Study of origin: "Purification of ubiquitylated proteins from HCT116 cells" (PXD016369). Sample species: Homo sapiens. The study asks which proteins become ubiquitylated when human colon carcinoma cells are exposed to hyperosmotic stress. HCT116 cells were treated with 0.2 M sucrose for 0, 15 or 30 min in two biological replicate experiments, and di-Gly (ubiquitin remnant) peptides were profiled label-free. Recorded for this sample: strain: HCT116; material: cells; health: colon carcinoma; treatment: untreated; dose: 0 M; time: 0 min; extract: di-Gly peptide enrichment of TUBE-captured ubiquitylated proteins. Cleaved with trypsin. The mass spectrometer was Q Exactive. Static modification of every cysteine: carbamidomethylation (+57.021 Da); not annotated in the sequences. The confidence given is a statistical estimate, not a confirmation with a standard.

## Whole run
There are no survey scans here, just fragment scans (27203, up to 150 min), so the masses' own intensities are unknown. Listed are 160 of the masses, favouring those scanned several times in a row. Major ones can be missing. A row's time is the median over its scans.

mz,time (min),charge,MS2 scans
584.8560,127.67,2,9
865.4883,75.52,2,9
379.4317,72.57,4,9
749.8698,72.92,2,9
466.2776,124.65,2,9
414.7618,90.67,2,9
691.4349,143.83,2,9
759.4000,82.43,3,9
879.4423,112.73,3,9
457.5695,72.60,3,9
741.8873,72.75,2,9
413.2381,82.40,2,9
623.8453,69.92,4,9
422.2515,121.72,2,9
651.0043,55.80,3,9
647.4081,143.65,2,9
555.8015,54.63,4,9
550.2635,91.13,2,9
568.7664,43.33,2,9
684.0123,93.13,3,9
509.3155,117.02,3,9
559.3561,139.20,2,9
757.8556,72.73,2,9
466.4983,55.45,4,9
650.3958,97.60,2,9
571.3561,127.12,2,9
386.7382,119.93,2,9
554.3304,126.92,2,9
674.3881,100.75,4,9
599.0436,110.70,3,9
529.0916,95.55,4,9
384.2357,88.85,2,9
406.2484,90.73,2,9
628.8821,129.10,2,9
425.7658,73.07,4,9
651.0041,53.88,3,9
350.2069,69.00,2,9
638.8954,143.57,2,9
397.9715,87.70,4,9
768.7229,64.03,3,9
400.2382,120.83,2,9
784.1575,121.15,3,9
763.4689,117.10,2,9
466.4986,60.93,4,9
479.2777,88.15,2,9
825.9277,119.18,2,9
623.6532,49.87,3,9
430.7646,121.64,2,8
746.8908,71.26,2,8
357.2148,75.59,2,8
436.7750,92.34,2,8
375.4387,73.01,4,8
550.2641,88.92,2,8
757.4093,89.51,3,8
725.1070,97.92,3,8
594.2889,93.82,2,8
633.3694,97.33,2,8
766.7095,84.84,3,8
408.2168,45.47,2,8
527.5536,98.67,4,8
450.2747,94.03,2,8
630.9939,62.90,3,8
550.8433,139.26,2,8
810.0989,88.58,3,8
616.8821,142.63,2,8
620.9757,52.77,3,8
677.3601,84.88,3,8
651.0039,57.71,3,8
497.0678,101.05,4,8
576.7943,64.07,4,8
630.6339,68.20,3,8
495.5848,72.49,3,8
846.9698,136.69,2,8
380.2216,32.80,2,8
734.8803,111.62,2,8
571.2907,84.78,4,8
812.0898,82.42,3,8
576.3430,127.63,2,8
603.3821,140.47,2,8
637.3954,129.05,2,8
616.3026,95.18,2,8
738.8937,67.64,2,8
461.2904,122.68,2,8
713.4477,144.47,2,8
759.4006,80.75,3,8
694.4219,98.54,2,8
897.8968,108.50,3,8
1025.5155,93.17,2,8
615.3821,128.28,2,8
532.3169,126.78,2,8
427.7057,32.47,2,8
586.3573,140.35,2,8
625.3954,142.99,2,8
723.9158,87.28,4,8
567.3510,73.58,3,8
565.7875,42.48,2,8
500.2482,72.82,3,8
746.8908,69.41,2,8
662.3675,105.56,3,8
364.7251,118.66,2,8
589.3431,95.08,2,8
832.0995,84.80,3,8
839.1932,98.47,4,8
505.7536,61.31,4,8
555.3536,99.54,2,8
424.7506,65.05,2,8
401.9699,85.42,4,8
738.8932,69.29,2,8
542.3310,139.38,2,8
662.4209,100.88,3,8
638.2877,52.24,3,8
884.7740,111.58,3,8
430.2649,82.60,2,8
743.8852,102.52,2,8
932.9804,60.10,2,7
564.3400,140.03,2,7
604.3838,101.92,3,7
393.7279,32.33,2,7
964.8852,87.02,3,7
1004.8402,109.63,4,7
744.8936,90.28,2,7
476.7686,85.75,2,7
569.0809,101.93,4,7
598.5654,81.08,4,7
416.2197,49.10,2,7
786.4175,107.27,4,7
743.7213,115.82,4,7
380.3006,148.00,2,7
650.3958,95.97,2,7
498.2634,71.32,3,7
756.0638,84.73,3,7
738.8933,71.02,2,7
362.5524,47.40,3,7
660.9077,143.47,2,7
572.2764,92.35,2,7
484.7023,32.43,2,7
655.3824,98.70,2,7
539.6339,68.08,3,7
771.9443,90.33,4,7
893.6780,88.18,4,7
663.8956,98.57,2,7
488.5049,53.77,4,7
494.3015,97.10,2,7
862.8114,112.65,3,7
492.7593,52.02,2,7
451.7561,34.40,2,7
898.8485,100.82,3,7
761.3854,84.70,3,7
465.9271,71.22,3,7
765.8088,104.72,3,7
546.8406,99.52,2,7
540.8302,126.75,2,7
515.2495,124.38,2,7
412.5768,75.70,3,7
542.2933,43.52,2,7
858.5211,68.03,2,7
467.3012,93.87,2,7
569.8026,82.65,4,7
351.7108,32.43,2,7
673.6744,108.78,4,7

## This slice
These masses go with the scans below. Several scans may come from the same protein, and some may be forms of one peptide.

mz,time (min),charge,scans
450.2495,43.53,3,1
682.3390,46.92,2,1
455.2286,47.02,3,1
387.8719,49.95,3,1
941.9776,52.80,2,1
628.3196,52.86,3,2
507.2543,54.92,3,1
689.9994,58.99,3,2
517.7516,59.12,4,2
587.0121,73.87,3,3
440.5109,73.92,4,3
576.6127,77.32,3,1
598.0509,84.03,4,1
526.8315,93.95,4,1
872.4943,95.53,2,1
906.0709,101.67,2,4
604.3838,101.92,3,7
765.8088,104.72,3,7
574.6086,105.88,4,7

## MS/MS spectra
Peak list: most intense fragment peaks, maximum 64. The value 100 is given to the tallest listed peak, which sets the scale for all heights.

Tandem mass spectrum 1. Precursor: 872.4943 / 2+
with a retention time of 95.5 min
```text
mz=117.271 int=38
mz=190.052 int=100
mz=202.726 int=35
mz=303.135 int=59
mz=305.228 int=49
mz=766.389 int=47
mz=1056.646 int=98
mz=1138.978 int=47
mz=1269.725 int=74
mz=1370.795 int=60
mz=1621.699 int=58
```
Ion assignments:
- y9, 1056.646
- y13, 1370.795
- b1 +(ac)-M(ox), 190.052
- b2 +I, 303.135
Sequence: (ac)-M(ox)IATGGVITGLAALK(gg)R (90%)
Protein: Transmembrane protein 200A (TMEM200A, Q86VY9)

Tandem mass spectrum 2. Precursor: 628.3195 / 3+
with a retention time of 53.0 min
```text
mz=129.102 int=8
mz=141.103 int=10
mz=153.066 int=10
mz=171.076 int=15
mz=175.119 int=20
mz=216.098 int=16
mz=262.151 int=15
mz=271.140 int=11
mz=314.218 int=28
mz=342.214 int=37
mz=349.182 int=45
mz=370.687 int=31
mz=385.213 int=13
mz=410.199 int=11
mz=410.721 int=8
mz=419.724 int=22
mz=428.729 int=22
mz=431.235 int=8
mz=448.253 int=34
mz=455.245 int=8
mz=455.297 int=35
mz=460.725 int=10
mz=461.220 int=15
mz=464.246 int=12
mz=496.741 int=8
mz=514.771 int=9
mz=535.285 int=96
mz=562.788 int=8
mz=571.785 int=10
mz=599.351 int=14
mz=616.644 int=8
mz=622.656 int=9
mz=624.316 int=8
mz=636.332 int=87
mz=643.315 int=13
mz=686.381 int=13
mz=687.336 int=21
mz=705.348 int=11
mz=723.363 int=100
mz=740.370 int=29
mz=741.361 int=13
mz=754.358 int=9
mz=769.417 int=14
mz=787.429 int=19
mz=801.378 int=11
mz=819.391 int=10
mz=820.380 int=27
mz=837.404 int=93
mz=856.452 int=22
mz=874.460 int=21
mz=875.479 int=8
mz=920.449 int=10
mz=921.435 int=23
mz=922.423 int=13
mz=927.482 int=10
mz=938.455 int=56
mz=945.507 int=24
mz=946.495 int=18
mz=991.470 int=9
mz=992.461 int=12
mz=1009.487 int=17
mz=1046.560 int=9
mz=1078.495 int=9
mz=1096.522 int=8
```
Ion assignments:
- y1 +R, 175.119
- y2 +S, 262.151
- y3 +S, 349.182
- y4 +V, 448.253
- y5 +S, 535.285
- y6 +T, 636.332
- y7 +S, 723.363
- y8 +N, 837.404
- y9 +T, 938.455
- y10 +A, 1009.487
- y11 +S, 1096.522
- b2 +K(gg)V, 342.214
- b3 +L, 455.297
- b5 +GS, 599.351
- b6 +S, 686.381
- b7 +T, 787.429
- b8 +S, 874.460
- b9 +A, 945.507
- b10 +T, 1046.560
- b12++ +NS, 624.316
- y7-H2O, 705.348
- y8-H2O, 819.391
- y8-NH3, 820.380
- y8-H2O++, 410.199
- y9-H2O, 920.449
- y9-NH3, 921.435
- y9-H2O++, 460.725
- y9-NH3++, 461.220
- y10-H2O, 991.470
- y10-NH3, 992.461
- y10-NH3++, 496.741
- b7-H2O, 769.417
- b7-H2O++, 385.213
- b8-H2O, 856.452
- b8-H2O++, 428.729
- b9-H2O, 927.482
- b9-H2O++, 464.246
- b10-H2O++, 514.771
- b11-H2O++, 571.785
- a2, 314.218
- internal-TN, 216.098
Sequence: K(gg)VLGSSTSATNSTSVSSR (99%)
Protein: PCNA-associated factor (PCLAF, Q15004)

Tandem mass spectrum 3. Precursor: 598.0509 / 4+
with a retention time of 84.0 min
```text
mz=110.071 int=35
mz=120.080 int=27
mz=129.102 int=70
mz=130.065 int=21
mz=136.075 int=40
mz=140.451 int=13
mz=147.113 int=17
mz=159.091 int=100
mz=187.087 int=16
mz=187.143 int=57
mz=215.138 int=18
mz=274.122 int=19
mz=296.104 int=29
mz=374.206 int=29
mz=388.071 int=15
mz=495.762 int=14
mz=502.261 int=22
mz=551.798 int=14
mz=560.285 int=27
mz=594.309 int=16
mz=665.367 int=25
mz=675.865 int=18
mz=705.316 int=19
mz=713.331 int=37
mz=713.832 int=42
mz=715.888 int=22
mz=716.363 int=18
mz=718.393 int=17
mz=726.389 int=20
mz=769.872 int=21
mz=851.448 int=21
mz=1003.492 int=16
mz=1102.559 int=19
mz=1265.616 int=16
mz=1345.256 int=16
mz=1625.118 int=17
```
Ion assignments:
- y1 +K, 147.113
- y9, 1102.559
- y10 +Y, 1265.616
- y11++ +C, 713.331
- y12++ +L, 769.872
- b5, 665.367
- b6 +W, 851.448
- y1-H2O, 129.102
- internal-PYL, 374.206
- internal-PYLW, 560.285
- imm(H), 110.071
- imm(Y), 136.075
- imm(W), 159.091
- y11++ 13C, 713.832
Sequence: KYPYLWLCYNGEIYNHKK (90%)
Protein: Asparagine synthetase [glutamine-hydrolyzing] (ASNS, P08243)

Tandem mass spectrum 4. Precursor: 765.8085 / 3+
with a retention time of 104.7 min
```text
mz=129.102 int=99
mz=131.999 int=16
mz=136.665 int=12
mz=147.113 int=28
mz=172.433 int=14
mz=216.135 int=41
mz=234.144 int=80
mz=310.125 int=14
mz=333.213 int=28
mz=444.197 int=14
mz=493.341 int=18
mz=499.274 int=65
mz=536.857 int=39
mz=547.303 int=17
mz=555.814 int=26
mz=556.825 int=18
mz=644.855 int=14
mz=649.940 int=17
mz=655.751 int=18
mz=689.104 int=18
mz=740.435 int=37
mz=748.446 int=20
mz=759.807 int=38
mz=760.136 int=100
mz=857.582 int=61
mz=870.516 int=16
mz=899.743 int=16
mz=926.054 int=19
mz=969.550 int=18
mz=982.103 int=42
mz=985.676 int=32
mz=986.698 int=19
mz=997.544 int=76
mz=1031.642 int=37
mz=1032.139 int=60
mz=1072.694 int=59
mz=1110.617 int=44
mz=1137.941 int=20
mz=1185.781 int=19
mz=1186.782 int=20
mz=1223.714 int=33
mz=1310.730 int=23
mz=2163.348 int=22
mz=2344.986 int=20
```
Ion assignments:
- y1 +K, 147.113
- y2 +S, 234.144
- y3 +V, 333.213
- y8, 857.582
- y9 +K, 985.676
- y9++, 493.341
- y10 +S, 1072.694
- y10++, 536.857
- y11 +L, 1185.781
- y12++ +L, 649.940
- b8, 740.435
- b10 +QE, 997.544
- b10++, 499.274
- b11 +L, 1110.617
- b11++, 555.814
- b12 +L, 1223.714
- b13 +S, 1310.730
- b19++, 982.103
- b20++ +V, 1031.642
- y1-H2O, 129.102
- y2-H2O, 216.135
- b11-NH3++, 547.303
- a10, 969.550
- prec-H2O+++, 759.807
- prec-NH3+++, 760.136
- b20++ 13C, 1032.139
- y11 13C, 1186.782
Sequence: GSLARAALQELLSKGLIKLVSK (90%)
Protein: Small ribosomal subunit protein eS25 (RPS25, P62851)

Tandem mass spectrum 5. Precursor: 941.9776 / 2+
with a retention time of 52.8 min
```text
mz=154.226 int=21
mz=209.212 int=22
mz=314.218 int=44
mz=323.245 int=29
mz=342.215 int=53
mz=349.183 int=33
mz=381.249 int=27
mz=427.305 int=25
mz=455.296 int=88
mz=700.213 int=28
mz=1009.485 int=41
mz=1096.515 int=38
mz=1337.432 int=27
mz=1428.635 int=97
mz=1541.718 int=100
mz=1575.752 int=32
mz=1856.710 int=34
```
The same neutral mass as scan 2, in a different charge state and at about the same time. The peaks in common include that scan's b2, b3, y3, y10 and y11.
Ion assignments:
- y3 +SSR, 349.183
- y10, 1009.485
- y11 +S, 1096.515
- y15, 1428.635
- y16 +L, 1541.718
- b2 +K(gg)V, 342.215
- b3 +L, 455.296
- a2, 314.218
- a3, 427.305
Sequence: K(gg)VLGSSTSATNSTSVSSR (90%)
Protein: PCNA-associated factor (PCLAF, Q15004)

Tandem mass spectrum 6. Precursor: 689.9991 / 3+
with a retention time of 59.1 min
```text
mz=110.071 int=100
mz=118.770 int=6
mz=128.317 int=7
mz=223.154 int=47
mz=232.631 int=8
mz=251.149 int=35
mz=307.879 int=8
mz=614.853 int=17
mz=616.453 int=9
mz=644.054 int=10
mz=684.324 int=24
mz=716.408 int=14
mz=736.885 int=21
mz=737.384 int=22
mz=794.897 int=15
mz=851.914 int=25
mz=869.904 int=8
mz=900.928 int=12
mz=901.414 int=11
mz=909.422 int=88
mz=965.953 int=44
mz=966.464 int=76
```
Ion assignments:
- y6, 716.408
- y9++ +RK(gg)N, 614.853
- y11++ +ED, 736.885
- y13++ +DD, 851.914
- y14++ +D, 909.422
- y15++ +L, 965.953
- b2 +HL, 251.149
- a2, 223.154
- prec-NH3+++, 684.324
- imm(H), 110.071
- y11++ 13C, 737.384
- y15++ 13C, 966.464
Sequence: HLDDDEDRK(gg)NPAYIPR (90%)
Protein: Protein CASC3 (CASC3, O15234)

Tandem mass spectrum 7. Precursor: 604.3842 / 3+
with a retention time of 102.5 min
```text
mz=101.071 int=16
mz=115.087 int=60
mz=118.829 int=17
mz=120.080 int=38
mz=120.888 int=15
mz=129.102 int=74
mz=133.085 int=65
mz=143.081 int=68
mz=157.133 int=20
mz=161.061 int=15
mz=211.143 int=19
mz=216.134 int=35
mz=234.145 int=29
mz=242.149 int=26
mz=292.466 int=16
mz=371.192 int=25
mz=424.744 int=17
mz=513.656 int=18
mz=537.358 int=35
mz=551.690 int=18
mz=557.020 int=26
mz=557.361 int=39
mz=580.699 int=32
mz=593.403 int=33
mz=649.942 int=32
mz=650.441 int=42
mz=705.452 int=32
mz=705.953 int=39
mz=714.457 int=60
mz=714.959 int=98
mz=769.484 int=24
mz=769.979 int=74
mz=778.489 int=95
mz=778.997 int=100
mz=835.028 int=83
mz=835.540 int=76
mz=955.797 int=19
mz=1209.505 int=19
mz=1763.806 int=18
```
Ion assignments:
- y2 +SK, 234.145
- y11++, 593.403
- y12++ +L, 649.942
- y13++ +E, 714.457
- y14++ +Q, 778.489
- y15++ +L, 835.028
- y15+++, 557.020
- y16+++ +A, 580.699
- b2 +AA, 143.081
- y1-H2O, 129.102
- y2-H2O, 216.134
- y5-NH3, 557.361
- y13-H2O++, 705.452
- y13-NH3++, 705.953
- y14-H2O++, 769.484
- y14-NH3++, 769.979
- a2, 115.087
- internal-LQ, 242.149
- internal-LQE, 371.192
- imm(Q), 101.071
- y12++ 13C, 650.441
- y13++ 13C, 714.959
- y14++ 13C, 778.997
Sequence: AALQELLSKGLIKLVSK (90%)
Protein: Small ribosomal subunit protein eS25 (RPS25, P62851)

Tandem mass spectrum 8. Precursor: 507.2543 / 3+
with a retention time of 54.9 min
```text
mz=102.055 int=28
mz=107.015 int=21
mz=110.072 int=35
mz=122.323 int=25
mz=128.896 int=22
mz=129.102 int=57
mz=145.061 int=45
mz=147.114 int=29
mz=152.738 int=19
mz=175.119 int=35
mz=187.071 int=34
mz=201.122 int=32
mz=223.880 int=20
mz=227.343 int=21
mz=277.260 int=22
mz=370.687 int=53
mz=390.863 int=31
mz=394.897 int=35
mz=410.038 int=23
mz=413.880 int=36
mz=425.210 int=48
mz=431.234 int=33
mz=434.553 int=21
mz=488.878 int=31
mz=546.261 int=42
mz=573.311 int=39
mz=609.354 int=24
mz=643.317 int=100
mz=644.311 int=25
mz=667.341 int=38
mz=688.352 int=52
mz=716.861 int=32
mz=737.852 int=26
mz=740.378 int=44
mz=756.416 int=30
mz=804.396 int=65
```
Ion assignments:
- y1 +R, 175.119
- y3 +SY, 425.210
- y5 +EI, 667.341
- y6 +H, 804.396
- y8++ +VK(gg), 573.311
- y10++ +ET, 688.352
- y11++ +G, 716.861
- b2 +SG, 145.061
- imm(E), 102.055
- imm(H), 110.072
Sequence: SGETVK(gg)HEISYR (99%)
Protein: Protein CASC3 (CASC3, O15234)

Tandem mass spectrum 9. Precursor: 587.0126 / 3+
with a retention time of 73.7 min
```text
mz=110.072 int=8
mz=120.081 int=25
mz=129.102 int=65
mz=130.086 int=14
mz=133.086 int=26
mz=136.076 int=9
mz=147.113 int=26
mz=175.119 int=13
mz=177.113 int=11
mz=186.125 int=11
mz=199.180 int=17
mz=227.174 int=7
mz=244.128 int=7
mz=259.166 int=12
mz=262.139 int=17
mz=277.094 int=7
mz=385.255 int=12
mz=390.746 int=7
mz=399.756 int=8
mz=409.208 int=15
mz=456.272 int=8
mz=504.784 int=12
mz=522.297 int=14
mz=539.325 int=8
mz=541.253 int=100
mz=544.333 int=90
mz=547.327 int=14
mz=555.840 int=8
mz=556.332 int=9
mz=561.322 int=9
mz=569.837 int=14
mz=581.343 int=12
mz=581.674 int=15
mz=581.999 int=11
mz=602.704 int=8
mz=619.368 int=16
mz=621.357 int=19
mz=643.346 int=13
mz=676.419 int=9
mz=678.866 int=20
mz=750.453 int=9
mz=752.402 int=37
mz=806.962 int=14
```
Ion assignments:
- y1 +K, 147.113
- y2 +D, 262.139
- y3 +F, 409.208
- y4 +L, 522.297
- y5 +V, 621.357
- b2 +GK, 186.125
- b8++, 456.272
- b10++ +NL, 569.837
- b11++ +V, 619.368
- b14++ +LFD, 806.962
- y1-H2O, 129.102
- y1-NH3, 130.086
- y2-H2O, 244.128
- b7-NH3++, 390.746
- b9-NH3++, 504.784
- b10-NH3++, 561.322
- prec-NH3+++, 581.343
- imm(F), 120.081
- prec-NH3+++ 13C, 581.674
Sequence: GKVRDKLNNLVLFDK (99%)
Protein: Small ribosomal subunit protein eS25 (RPS25, P62851)

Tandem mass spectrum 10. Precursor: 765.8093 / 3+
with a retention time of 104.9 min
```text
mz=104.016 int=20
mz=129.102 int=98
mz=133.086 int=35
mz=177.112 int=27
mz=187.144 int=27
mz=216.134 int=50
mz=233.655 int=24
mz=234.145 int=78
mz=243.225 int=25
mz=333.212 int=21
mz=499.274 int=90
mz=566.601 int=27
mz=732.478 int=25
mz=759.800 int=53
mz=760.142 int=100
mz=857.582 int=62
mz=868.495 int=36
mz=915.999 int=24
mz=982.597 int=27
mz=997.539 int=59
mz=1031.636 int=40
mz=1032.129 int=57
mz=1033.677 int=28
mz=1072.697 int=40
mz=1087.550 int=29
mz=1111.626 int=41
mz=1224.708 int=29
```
The same precursor as scan 4 and at about the same time. The peaks in common include scan 4's b10, b10++, b20++, y2, y3, y8 and y10.
Ion assignments:
- y2 +SK, 234.145
- y3 +V, 333.212
- y8, 857.582
- y10 +SK, 1072.697
- b9, 868.495
- b10 +E, 997.539
- b10++, 499.274
- b20++, 1031.636
- y1-H2O, 129.102
- y2-H2O, 216.134
- prec-H2O+++, 759.800
- b20++ 13C, 1032.129
Sequence: GSLARAALQELLSKGLIKLVSK (90%)
Protein: Small ribosomal subunit protein eS25 (RPS25, P62851)

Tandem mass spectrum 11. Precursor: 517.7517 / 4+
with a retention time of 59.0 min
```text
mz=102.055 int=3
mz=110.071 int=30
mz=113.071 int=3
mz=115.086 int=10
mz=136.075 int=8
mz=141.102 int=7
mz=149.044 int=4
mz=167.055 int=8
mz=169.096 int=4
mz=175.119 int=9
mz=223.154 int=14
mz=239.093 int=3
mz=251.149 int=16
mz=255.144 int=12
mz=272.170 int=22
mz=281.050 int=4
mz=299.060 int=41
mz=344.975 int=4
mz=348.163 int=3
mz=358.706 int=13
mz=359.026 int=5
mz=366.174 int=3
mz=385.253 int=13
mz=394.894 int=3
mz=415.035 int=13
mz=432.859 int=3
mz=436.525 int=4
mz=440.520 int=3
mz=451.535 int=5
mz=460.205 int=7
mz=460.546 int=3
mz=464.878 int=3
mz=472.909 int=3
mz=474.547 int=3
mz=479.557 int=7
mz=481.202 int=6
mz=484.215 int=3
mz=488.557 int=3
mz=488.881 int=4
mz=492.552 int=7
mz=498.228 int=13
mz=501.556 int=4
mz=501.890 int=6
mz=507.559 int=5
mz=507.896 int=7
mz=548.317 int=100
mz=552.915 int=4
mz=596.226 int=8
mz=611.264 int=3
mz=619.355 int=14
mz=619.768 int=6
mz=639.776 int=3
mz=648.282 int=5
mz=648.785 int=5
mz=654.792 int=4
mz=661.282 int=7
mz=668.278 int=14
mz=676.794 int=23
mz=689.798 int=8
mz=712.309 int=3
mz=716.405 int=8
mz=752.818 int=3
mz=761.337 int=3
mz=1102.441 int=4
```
Ion assignments:
- y1 +R, 175.119
- y2 +P, 272.170
- y3 +I, 385.253
- y4 +Y, 548.317
- y5 +A, 619.355
- y6 +P, 716.405
- y6++, 358.706
- b2 +HL, 251.149
- b3 +D, 366.174
- b4 +D, 481.202
- b5 +D, 596.226
- b9++, 619.768
- b10++ +N, 676.794
- b10+++, 451.535
- b12+++ +PA, 507.559
- y2-NH3, 255.144
- b3-H2O, 348.163
- b9-NH3++, 611.264
- b10-NH3++, 668.278
- a2, 223.154
- internal-PA-CO, 141.102
- internal-PA, 169.096
- imm(E), 102.055
- imm(H), 110.071
- imm(Y), 136.075
- b12+++ 13C, 507.896
Sequence: HLDDDEDRK(gg)NPAYIPR (99%)
Protein: Protein CASC3 (CASC3, O15234)

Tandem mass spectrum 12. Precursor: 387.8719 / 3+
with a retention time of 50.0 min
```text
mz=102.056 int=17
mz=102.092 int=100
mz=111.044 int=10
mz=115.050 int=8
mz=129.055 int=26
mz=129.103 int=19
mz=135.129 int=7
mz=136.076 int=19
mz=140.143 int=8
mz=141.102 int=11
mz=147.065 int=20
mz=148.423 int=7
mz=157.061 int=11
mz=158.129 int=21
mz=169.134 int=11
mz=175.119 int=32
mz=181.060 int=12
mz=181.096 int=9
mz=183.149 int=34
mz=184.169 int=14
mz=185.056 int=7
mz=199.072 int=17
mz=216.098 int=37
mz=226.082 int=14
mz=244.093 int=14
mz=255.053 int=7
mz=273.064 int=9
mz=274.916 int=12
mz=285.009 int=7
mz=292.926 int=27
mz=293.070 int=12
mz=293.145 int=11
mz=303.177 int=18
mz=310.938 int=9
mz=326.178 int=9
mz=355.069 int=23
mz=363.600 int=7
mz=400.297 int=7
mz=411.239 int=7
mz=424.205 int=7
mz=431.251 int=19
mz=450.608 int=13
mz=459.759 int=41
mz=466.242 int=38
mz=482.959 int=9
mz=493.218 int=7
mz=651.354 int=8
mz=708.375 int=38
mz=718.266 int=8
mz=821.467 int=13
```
Ion assignments:
- y1 +R, 175.119
- y2 +Q, 303.177
- y3 +Y, 466.242
- y4 +K(gg), 708.375
- y5 +I, 821.467
- y5++, 411.239
- y6++ +P, 459.759
- b2 +NE, 244.093
- b2-H2O, 226.082
- a2, 216.098
- imm(E), 102.056
- imm(Y), 136.076
Sequence: NEPIK(gg)YQR (99%)
Protein: Probable ribosome biogenesis protein RLP24 (RSL24D1, Q9UHA3)

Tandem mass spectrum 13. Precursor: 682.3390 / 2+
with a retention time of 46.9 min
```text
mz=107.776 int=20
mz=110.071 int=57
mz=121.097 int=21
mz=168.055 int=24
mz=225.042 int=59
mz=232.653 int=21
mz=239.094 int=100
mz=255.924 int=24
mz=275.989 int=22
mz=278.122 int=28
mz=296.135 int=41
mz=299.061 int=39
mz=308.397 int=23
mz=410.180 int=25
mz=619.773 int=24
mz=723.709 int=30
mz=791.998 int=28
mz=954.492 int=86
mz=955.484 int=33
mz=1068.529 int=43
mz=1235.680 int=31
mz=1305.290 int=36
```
Ion assignments:
- y7, 954.492
- y8 +N, 1068.529
- b3 +SAH, 296.135
- b4 +N, 410.180
- b3-H2O, 278.122
- imm(H), 110.071
Sequence: SAHNPDDIK(gg)PR (60%); else something else (40%)
Protein: Protein CASC3 (CASC3, O15234), if the peptide is right

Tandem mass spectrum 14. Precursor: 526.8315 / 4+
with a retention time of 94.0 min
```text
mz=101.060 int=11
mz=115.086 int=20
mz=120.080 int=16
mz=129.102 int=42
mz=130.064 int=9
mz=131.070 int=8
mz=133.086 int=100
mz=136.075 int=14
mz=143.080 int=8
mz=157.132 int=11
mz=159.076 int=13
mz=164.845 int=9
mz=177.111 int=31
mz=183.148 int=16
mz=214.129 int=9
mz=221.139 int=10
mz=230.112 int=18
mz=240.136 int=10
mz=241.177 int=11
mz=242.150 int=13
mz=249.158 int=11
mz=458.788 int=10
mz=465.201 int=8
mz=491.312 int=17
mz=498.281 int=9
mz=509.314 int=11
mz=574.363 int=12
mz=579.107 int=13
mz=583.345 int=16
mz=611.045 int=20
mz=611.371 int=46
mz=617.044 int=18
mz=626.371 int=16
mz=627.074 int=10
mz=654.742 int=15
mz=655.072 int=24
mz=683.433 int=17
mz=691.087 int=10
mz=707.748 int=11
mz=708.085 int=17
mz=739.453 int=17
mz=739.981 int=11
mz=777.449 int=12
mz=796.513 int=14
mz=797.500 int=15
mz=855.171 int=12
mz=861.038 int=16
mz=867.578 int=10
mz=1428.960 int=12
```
Against scan 7, this peptide measures about 293.17 Da heavier. Recurring here: that scan's b2. Moved by the same mass, divided by the ion's charge: scan 7's y11++ to 739.981 (y13++ here), y12++ to 796.513 (y14++ here), y13++ to 861.038 (y15++ here), y15+++ to 654.742 (y17+++ here).
Ion assignments:
- y5, 626.371
- y6 +L, 739.453
- y13++, 739.981
- y14++ +L, 796.513
- y15++ +E, 861.038
- y15+++, 574.363
- y16+++ +Q, 617.044
- y17+++ +L, 654.742
- b2 +AA, 143.080
- b13++, 683.433
- a2, 115.086
- y17+++ 13C, 655.072
Sequence: AALQELLSKGLIKLVSKHR (90%)
Protein: Small ribosomal subunit protein eS25 (RPS25, P62851)

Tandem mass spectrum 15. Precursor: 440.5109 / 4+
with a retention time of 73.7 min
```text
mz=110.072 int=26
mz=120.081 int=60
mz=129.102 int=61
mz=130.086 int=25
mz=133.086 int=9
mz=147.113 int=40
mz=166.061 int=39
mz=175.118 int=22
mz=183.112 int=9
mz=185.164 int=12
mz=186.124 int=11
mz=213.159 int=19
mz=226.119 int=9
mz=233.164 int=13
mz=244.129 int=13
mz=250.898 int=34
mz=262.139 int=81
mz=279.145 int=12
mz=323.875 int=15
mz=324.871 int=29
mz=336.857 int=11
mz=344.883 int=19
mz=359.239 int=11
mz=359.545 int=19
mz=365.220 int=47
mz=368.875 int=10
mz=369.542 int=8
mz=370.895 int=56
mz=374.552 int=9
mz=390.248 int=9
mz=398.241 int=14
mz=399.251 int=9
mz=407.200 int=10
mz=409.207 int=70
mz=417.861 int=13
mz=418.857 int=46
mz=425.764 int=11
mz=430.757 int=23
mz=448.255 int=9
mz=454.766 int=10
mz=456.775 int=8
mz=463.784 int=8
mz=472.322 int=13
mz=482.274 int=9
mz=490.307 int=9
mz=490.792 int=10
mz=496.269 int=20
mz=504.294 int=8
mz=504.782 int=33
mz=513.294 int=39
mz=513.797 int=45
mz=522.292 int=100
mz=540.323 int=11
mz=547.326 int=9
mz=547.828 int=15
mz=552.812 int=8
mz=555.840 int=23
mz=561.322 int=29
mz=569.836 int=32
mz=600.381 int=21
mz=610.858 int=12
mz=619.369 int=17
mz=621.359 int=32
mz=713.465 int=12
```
The same neutral mass as scan 9, in a different charge state and at about the same time. Recurring here: scan 9's b2, b10++, b11++, y1, y2, y3, y4 and y5.
Ion assignments:
- y1 +K, 147.113
- y2 +D, 262.139
- y3 +F, 409.207
- y4 +L, 522.292
- y5 +V, 621.359
- b2 +GK, 186.124
- b7++, 399.251
- b9++ +NN, 513.294
- b10++ +L, 569.836
- b11++ +V, 619.369
- y1-H2O, 129.102
- y1-NH3, 130.086
- y2-H2O, 244.129
- b7-H2O++, 390.248
- b9-H2O++, 504.294
- b9-NH3++, 504.782
- b10-NH3++, 561.322
- b11-NH3++, 610.858
- internal-LV-CO, 185.164
- internal-LV, 213.159
- imm(F), 120.081
- b9++ 13C, 513.797
Sequence: GKVRDKLNNLVLFDK (99%)
Protein: Small ribosomal subunit protein eS25 (RPS25, P62851)

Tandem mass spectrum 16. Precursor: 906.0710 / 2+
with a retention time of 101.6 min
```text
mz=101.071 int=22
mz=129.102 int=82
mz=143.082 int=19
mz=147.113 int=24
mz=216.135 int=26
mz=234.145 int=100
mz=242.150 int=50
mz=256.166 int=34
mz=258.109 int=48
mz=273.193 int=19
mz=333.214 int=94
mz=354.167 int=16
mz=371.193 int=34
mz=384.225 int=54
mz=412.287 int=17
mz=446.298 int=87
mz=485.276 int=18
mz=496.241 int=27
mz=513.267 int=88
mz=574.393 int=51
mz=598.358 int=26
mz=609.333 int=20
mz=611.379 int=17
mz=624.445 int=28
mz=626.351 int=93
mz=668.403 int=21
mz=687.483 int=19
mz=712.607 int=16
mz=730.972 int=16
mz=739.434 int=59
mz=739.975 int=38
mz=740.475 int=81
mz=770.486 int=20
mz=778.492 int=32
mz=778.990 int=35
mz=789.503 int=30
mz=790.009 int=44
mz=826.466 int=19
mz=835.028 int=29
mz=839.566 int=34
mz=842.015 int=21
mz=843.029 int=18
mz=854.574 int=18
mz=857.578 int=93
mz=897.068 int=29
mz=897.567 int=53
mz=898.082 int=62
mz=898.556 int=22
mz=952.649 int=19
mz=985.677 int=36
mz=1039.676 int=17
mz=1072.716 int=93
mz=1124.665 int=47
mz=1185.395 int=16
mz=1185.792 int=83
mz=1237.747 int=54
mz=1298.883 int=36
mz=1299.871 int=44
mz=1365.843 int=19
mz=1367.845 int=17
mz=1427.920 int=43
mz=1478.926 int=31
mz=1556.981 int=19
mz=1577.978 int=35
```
The same neutral mass as scan 7, in a different charge state. Shared peaks include that scan's b2, y2, y14++ and y15++.
Ion assignments:
- y1 +K, 147.113
- y2 +S, 234.145
- y3 +V, 333.214
- y4 +L, 446.298
- y5 +K, 574.393
- y6 +I, 687.483
- y8 +GL, 857.578
- y9 +K, 985.677
- y10 +S, 1072.716
- y11 +L, 1185.792
- y12 +L, 1298.883
- y13 +E, 1427.920
- y14++ +Q, 778.492
- y15++ +L, 835.028
- b2 +AA, 143.082
- b3 +L, 256.166
- b4 +Q, 384.225
- b5 +E, 513.267
- b6 +L, 626.351
- b7 +L, 739.434
- b8 +S, 826.466
- b11 +KGL, 1124.665
- b12 +I, 1237.747
- b13 +K, 1365.843
- b14 +L, 1478.926
- b14++, 739.975
- b15++ +V, 789.503
- y1-H2O, 129.102
- y2-H2O, 216.135
- y8-H2O, 839.566
- b5-NH3, 496.241
- b14-H2O++, 730.972
- a6, 598.358
- prec-H2O++, 897.068
- prec-NH3++, 897.567
- internal-LQ, 242.150
- internal-QE, 258.109
- internal-LQE, 371.193
- imm(Q), 101.071
- y14++ 13C, 778.990
- b15++ 13C, 790.009
Sequence: AALQELLSKGLIKLVSK (99%)
Protein: Small ribosomal subunit protein eS25 (RPS25, P62851)

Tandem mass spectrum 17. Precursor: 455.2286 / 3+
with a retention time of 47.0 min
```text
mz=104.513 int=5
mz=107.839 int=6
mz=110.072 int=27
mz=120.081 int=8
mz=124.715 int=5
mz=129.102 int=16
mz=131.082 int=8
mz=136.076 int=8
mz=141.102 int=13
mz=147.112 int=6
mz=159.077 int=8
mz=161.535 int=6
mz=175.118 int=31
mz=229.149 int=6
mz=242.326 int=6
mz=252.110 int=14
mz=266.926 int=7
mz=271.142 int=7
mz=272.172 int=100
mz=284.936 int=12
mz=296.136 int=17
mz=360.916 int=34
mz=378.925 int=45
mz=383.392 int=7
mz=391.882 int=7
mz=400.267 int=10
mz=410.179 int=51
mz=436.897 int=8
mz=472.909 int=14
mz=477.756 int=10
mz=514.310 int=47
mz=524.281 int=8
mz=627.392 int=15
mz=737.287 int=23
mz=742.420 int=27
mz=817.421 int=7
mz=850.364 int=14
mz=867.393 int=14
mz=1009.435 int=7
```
Ion assignments:
- y1 +R, 175.118
- y2 +P, 272.172
- y3 +K(gg), 514.310
- y4 +I, 627.392
- y5 +D, 742.420
- y7++ +PD, 477.756
- b2 +SA, 159.077
- b3 +H, 296.136
- b4 +N, 410.179
- b7 +PDD, 737.287
- b8 +I, 850.364
- a2, 131.082
- internal-HN, 252.110
- imm(H), 110.072
Sequence: SAHNPDDIK(gg)PR (99%)
Protein: Protein CASC3 (CASC3, O15234)

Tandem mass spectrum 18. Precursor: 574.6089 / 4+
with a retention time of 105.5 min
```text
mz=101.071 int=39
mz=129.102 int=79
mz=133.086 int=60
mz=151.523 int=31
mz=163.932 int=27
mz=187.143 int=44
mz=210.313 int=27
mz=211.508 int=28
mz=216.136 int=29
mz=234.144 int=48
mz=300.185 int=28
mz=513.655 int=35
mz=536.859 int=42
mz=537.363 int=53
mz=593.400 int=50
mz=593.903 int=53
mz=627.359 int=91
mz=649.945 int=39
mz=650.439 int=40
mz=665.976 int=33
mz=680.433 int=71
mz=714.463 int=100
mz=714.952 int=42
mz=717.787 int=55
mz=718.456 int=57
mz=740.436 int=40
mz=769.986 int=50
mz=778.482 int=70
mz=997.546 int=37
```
The same neutral mass as scan 4, at another charge. The peaks in common include scan 4's b8, b10, y2, y10++ and y12++.
Ion assignments:
- y2 +SK, 234.144
- y10++, 536.859
- y11++ +L, 593.400
- y12++ +L, 649.945
- y13++ +E, 714.463
- y14++ +Q, 778.482
- y20+++, 717.787
- b7, 627.359
- b8 +L, 740.436
- b10 +QE, 997.546
- y1-H2O, 129.102
- y2-H2O, 216.136
- y14-NH3++, 769.986
- imm(Q), 101.071
- y10++ 13C, 537.363
- y11++ 13C, 593.903
Sequence: GSLARAALQELLSKGLIKLVSK (90%)
Protein: Small ribosomal subunit protein eS25 (RPS25, P62851)

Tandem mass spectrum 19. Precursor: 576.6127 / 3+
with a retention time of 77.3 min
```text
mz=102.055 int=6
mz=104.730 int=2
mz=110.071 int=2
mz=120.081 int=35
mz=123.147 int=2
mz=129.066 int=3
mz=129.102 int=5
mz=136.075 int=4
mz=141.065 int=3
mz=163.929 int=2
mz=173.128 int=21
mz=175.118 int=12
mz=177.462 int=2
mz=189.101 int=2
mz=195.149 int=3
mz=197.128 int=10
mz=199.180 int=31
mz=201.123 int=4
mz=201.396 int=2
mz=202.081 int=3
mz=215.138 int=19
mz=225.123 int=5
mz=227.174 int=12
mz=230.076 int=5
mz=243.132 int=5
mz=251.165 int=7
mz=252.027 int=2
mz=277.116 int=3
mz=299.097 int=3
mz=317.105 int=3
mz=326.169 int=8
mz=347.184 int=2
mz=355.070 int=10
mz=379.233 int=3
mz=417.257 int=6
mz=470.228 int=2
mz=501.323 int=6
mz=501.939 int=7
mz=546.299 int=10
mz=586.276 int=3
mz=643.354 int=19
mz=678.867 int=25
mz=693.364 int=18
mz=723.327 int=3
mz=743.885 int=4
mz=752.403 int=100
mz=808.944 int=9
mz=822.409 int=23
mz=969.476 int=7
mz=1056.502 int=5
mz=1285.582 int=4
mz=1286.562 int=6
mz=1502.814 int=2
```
Ion assignments:
- y1 +R, 175.118
- y2 +K(gg), 417.257
- y3 +E, 546.299
- y4 +F, 693.364
- y4++, 347.184
- y5 +E, 822.409
- y6 +F, 969.476
- y7 +S, 1056.502
- y9 +DN, 1285.582
- b2 +EL, 243.132
- b2-H2O, 225.123
- b3-H2O, 326.169
- a1, 102.055
- a2, 215.138
- internal-DNS-H2O, 299.097
- internal-DNS, 317.105
- imm(F), 120.081
Sequence: ELTVDNSFEFEK(gg)R (99%)
Protein: Probable ribosome biogenesis protein RLP24 (RSL24D1, Q9UHA3)

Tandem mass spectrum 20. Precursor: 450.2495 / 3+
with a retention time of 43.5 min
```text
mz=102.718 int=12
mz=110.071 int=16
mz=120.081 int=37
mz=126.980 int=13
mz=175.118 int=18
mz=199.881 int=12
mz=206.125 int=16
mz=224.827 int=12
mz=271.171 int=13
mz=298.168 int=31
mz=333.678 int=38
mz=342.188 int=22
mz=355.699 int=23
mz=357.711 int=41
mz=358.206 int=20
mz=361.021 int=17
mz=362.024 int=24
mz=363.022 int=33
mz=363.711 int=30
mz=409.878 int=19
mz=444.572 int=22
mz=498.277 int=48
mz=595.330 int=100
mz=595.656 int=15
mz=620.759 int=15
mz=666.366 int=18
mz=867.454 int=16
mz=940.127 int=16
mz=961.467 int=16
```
Ion assignments:
- y1 +R, 175.118
- y3++ +HV, 206.125
- y4 +S, 498.277
- y5 +P, 595.330
- y5++, 298.168
- y6 +A, 666.366
- b5++, 342.188
- b5-NH3++, 333.678
- prec-NH3+++, 444.572
- imm(H), 110.071
- imm(F), 120.081
Sequence: KRHFNAPSHVR (99%)
Protein: Ribosomal protein uL24-like (RPL26L1, Q9UNX3)

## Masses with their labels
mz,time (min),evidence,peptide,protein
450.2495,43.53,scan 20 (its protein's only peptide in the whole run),KRHFNAPSHVR,RPL26L1 (rests on one peptide)
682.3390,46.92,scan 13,SAHNPDDIK(gg)PR (uncertain),"CASC3, if the peptide is right"
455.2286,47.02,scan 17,SAHNPDDIK(gg)PR,CASC3
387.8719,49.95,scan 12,NEPIK(gg)YQR,RSL24D1
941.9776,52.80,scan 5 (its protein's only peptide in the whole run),K(gg)VLGSSTSATNSTSVSSR,PCLAF (rests on one peptide)
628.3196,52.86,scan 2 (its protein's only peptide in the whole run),K(gg)VLGSSTSATNSTSVSSR,PCLAF (rests on one peptide)
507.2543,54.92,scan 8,SGETVK(gg)HEISYR,CASC3
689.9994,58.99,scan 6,HLDDDEDRK(gg)NPAYIPR,CASC3
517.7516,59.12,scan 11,HLDDDEDRK(gg)NPAYIPR,CASC3
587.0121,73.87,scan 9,GKVRDKLNNLVLFDK,RPS25
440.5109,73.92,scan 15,GKVRDKLNNLVLFDK,RPS25
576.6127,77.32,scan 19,ELTVDNSFEFEK(gg)R,RSL24D1
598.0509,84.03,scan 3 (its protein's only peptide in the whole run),KYPYLWLCYNGEIYNHKK,ASNS (rests on one peptide)
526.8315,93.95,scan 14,AALQELLSKGLIKLVSKHR,RPS25
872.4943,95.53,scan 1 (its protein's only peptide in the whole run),(ac)-M(ox)IATGGVITGLAALK(gg)R,TMEM200A (rests on one peptide)
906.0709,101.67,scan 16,AALQELLSKGLIKLVSK,RPS25
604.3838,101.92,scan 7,AALQELLSKGLIKLVSK,RPS25
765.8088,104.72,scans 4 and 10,GSLARAALQELLSKGLIKLVSK,RPS25
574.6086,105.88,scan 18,GSLARAALQELLSKGLIKLVSK,RPS25

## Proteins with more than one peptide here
- Scans 4, 7, 9, 10, 14, 15, 16 and 18: 4 peptides of Small ribosomal subunit protein eS25 (RPS25, P62851). These scans cover residues 38-52 and 81-104 of its 125 residues.
- Scans 6, 8, 11 and 17: 3 peptides of Protein CASC3 (CASC3, O15234). These scans cover residues 169-184, 246-256 and 339-350 of its 703 residues. Scan 13 may belong here too.
- Scans 12 and 19: 2 peptides of Probable ribosome biogenesis protein RLP24 (RSL24D1, Q9UHA3). These scans cover residues 62-74 and 76-83 of its 163 residues.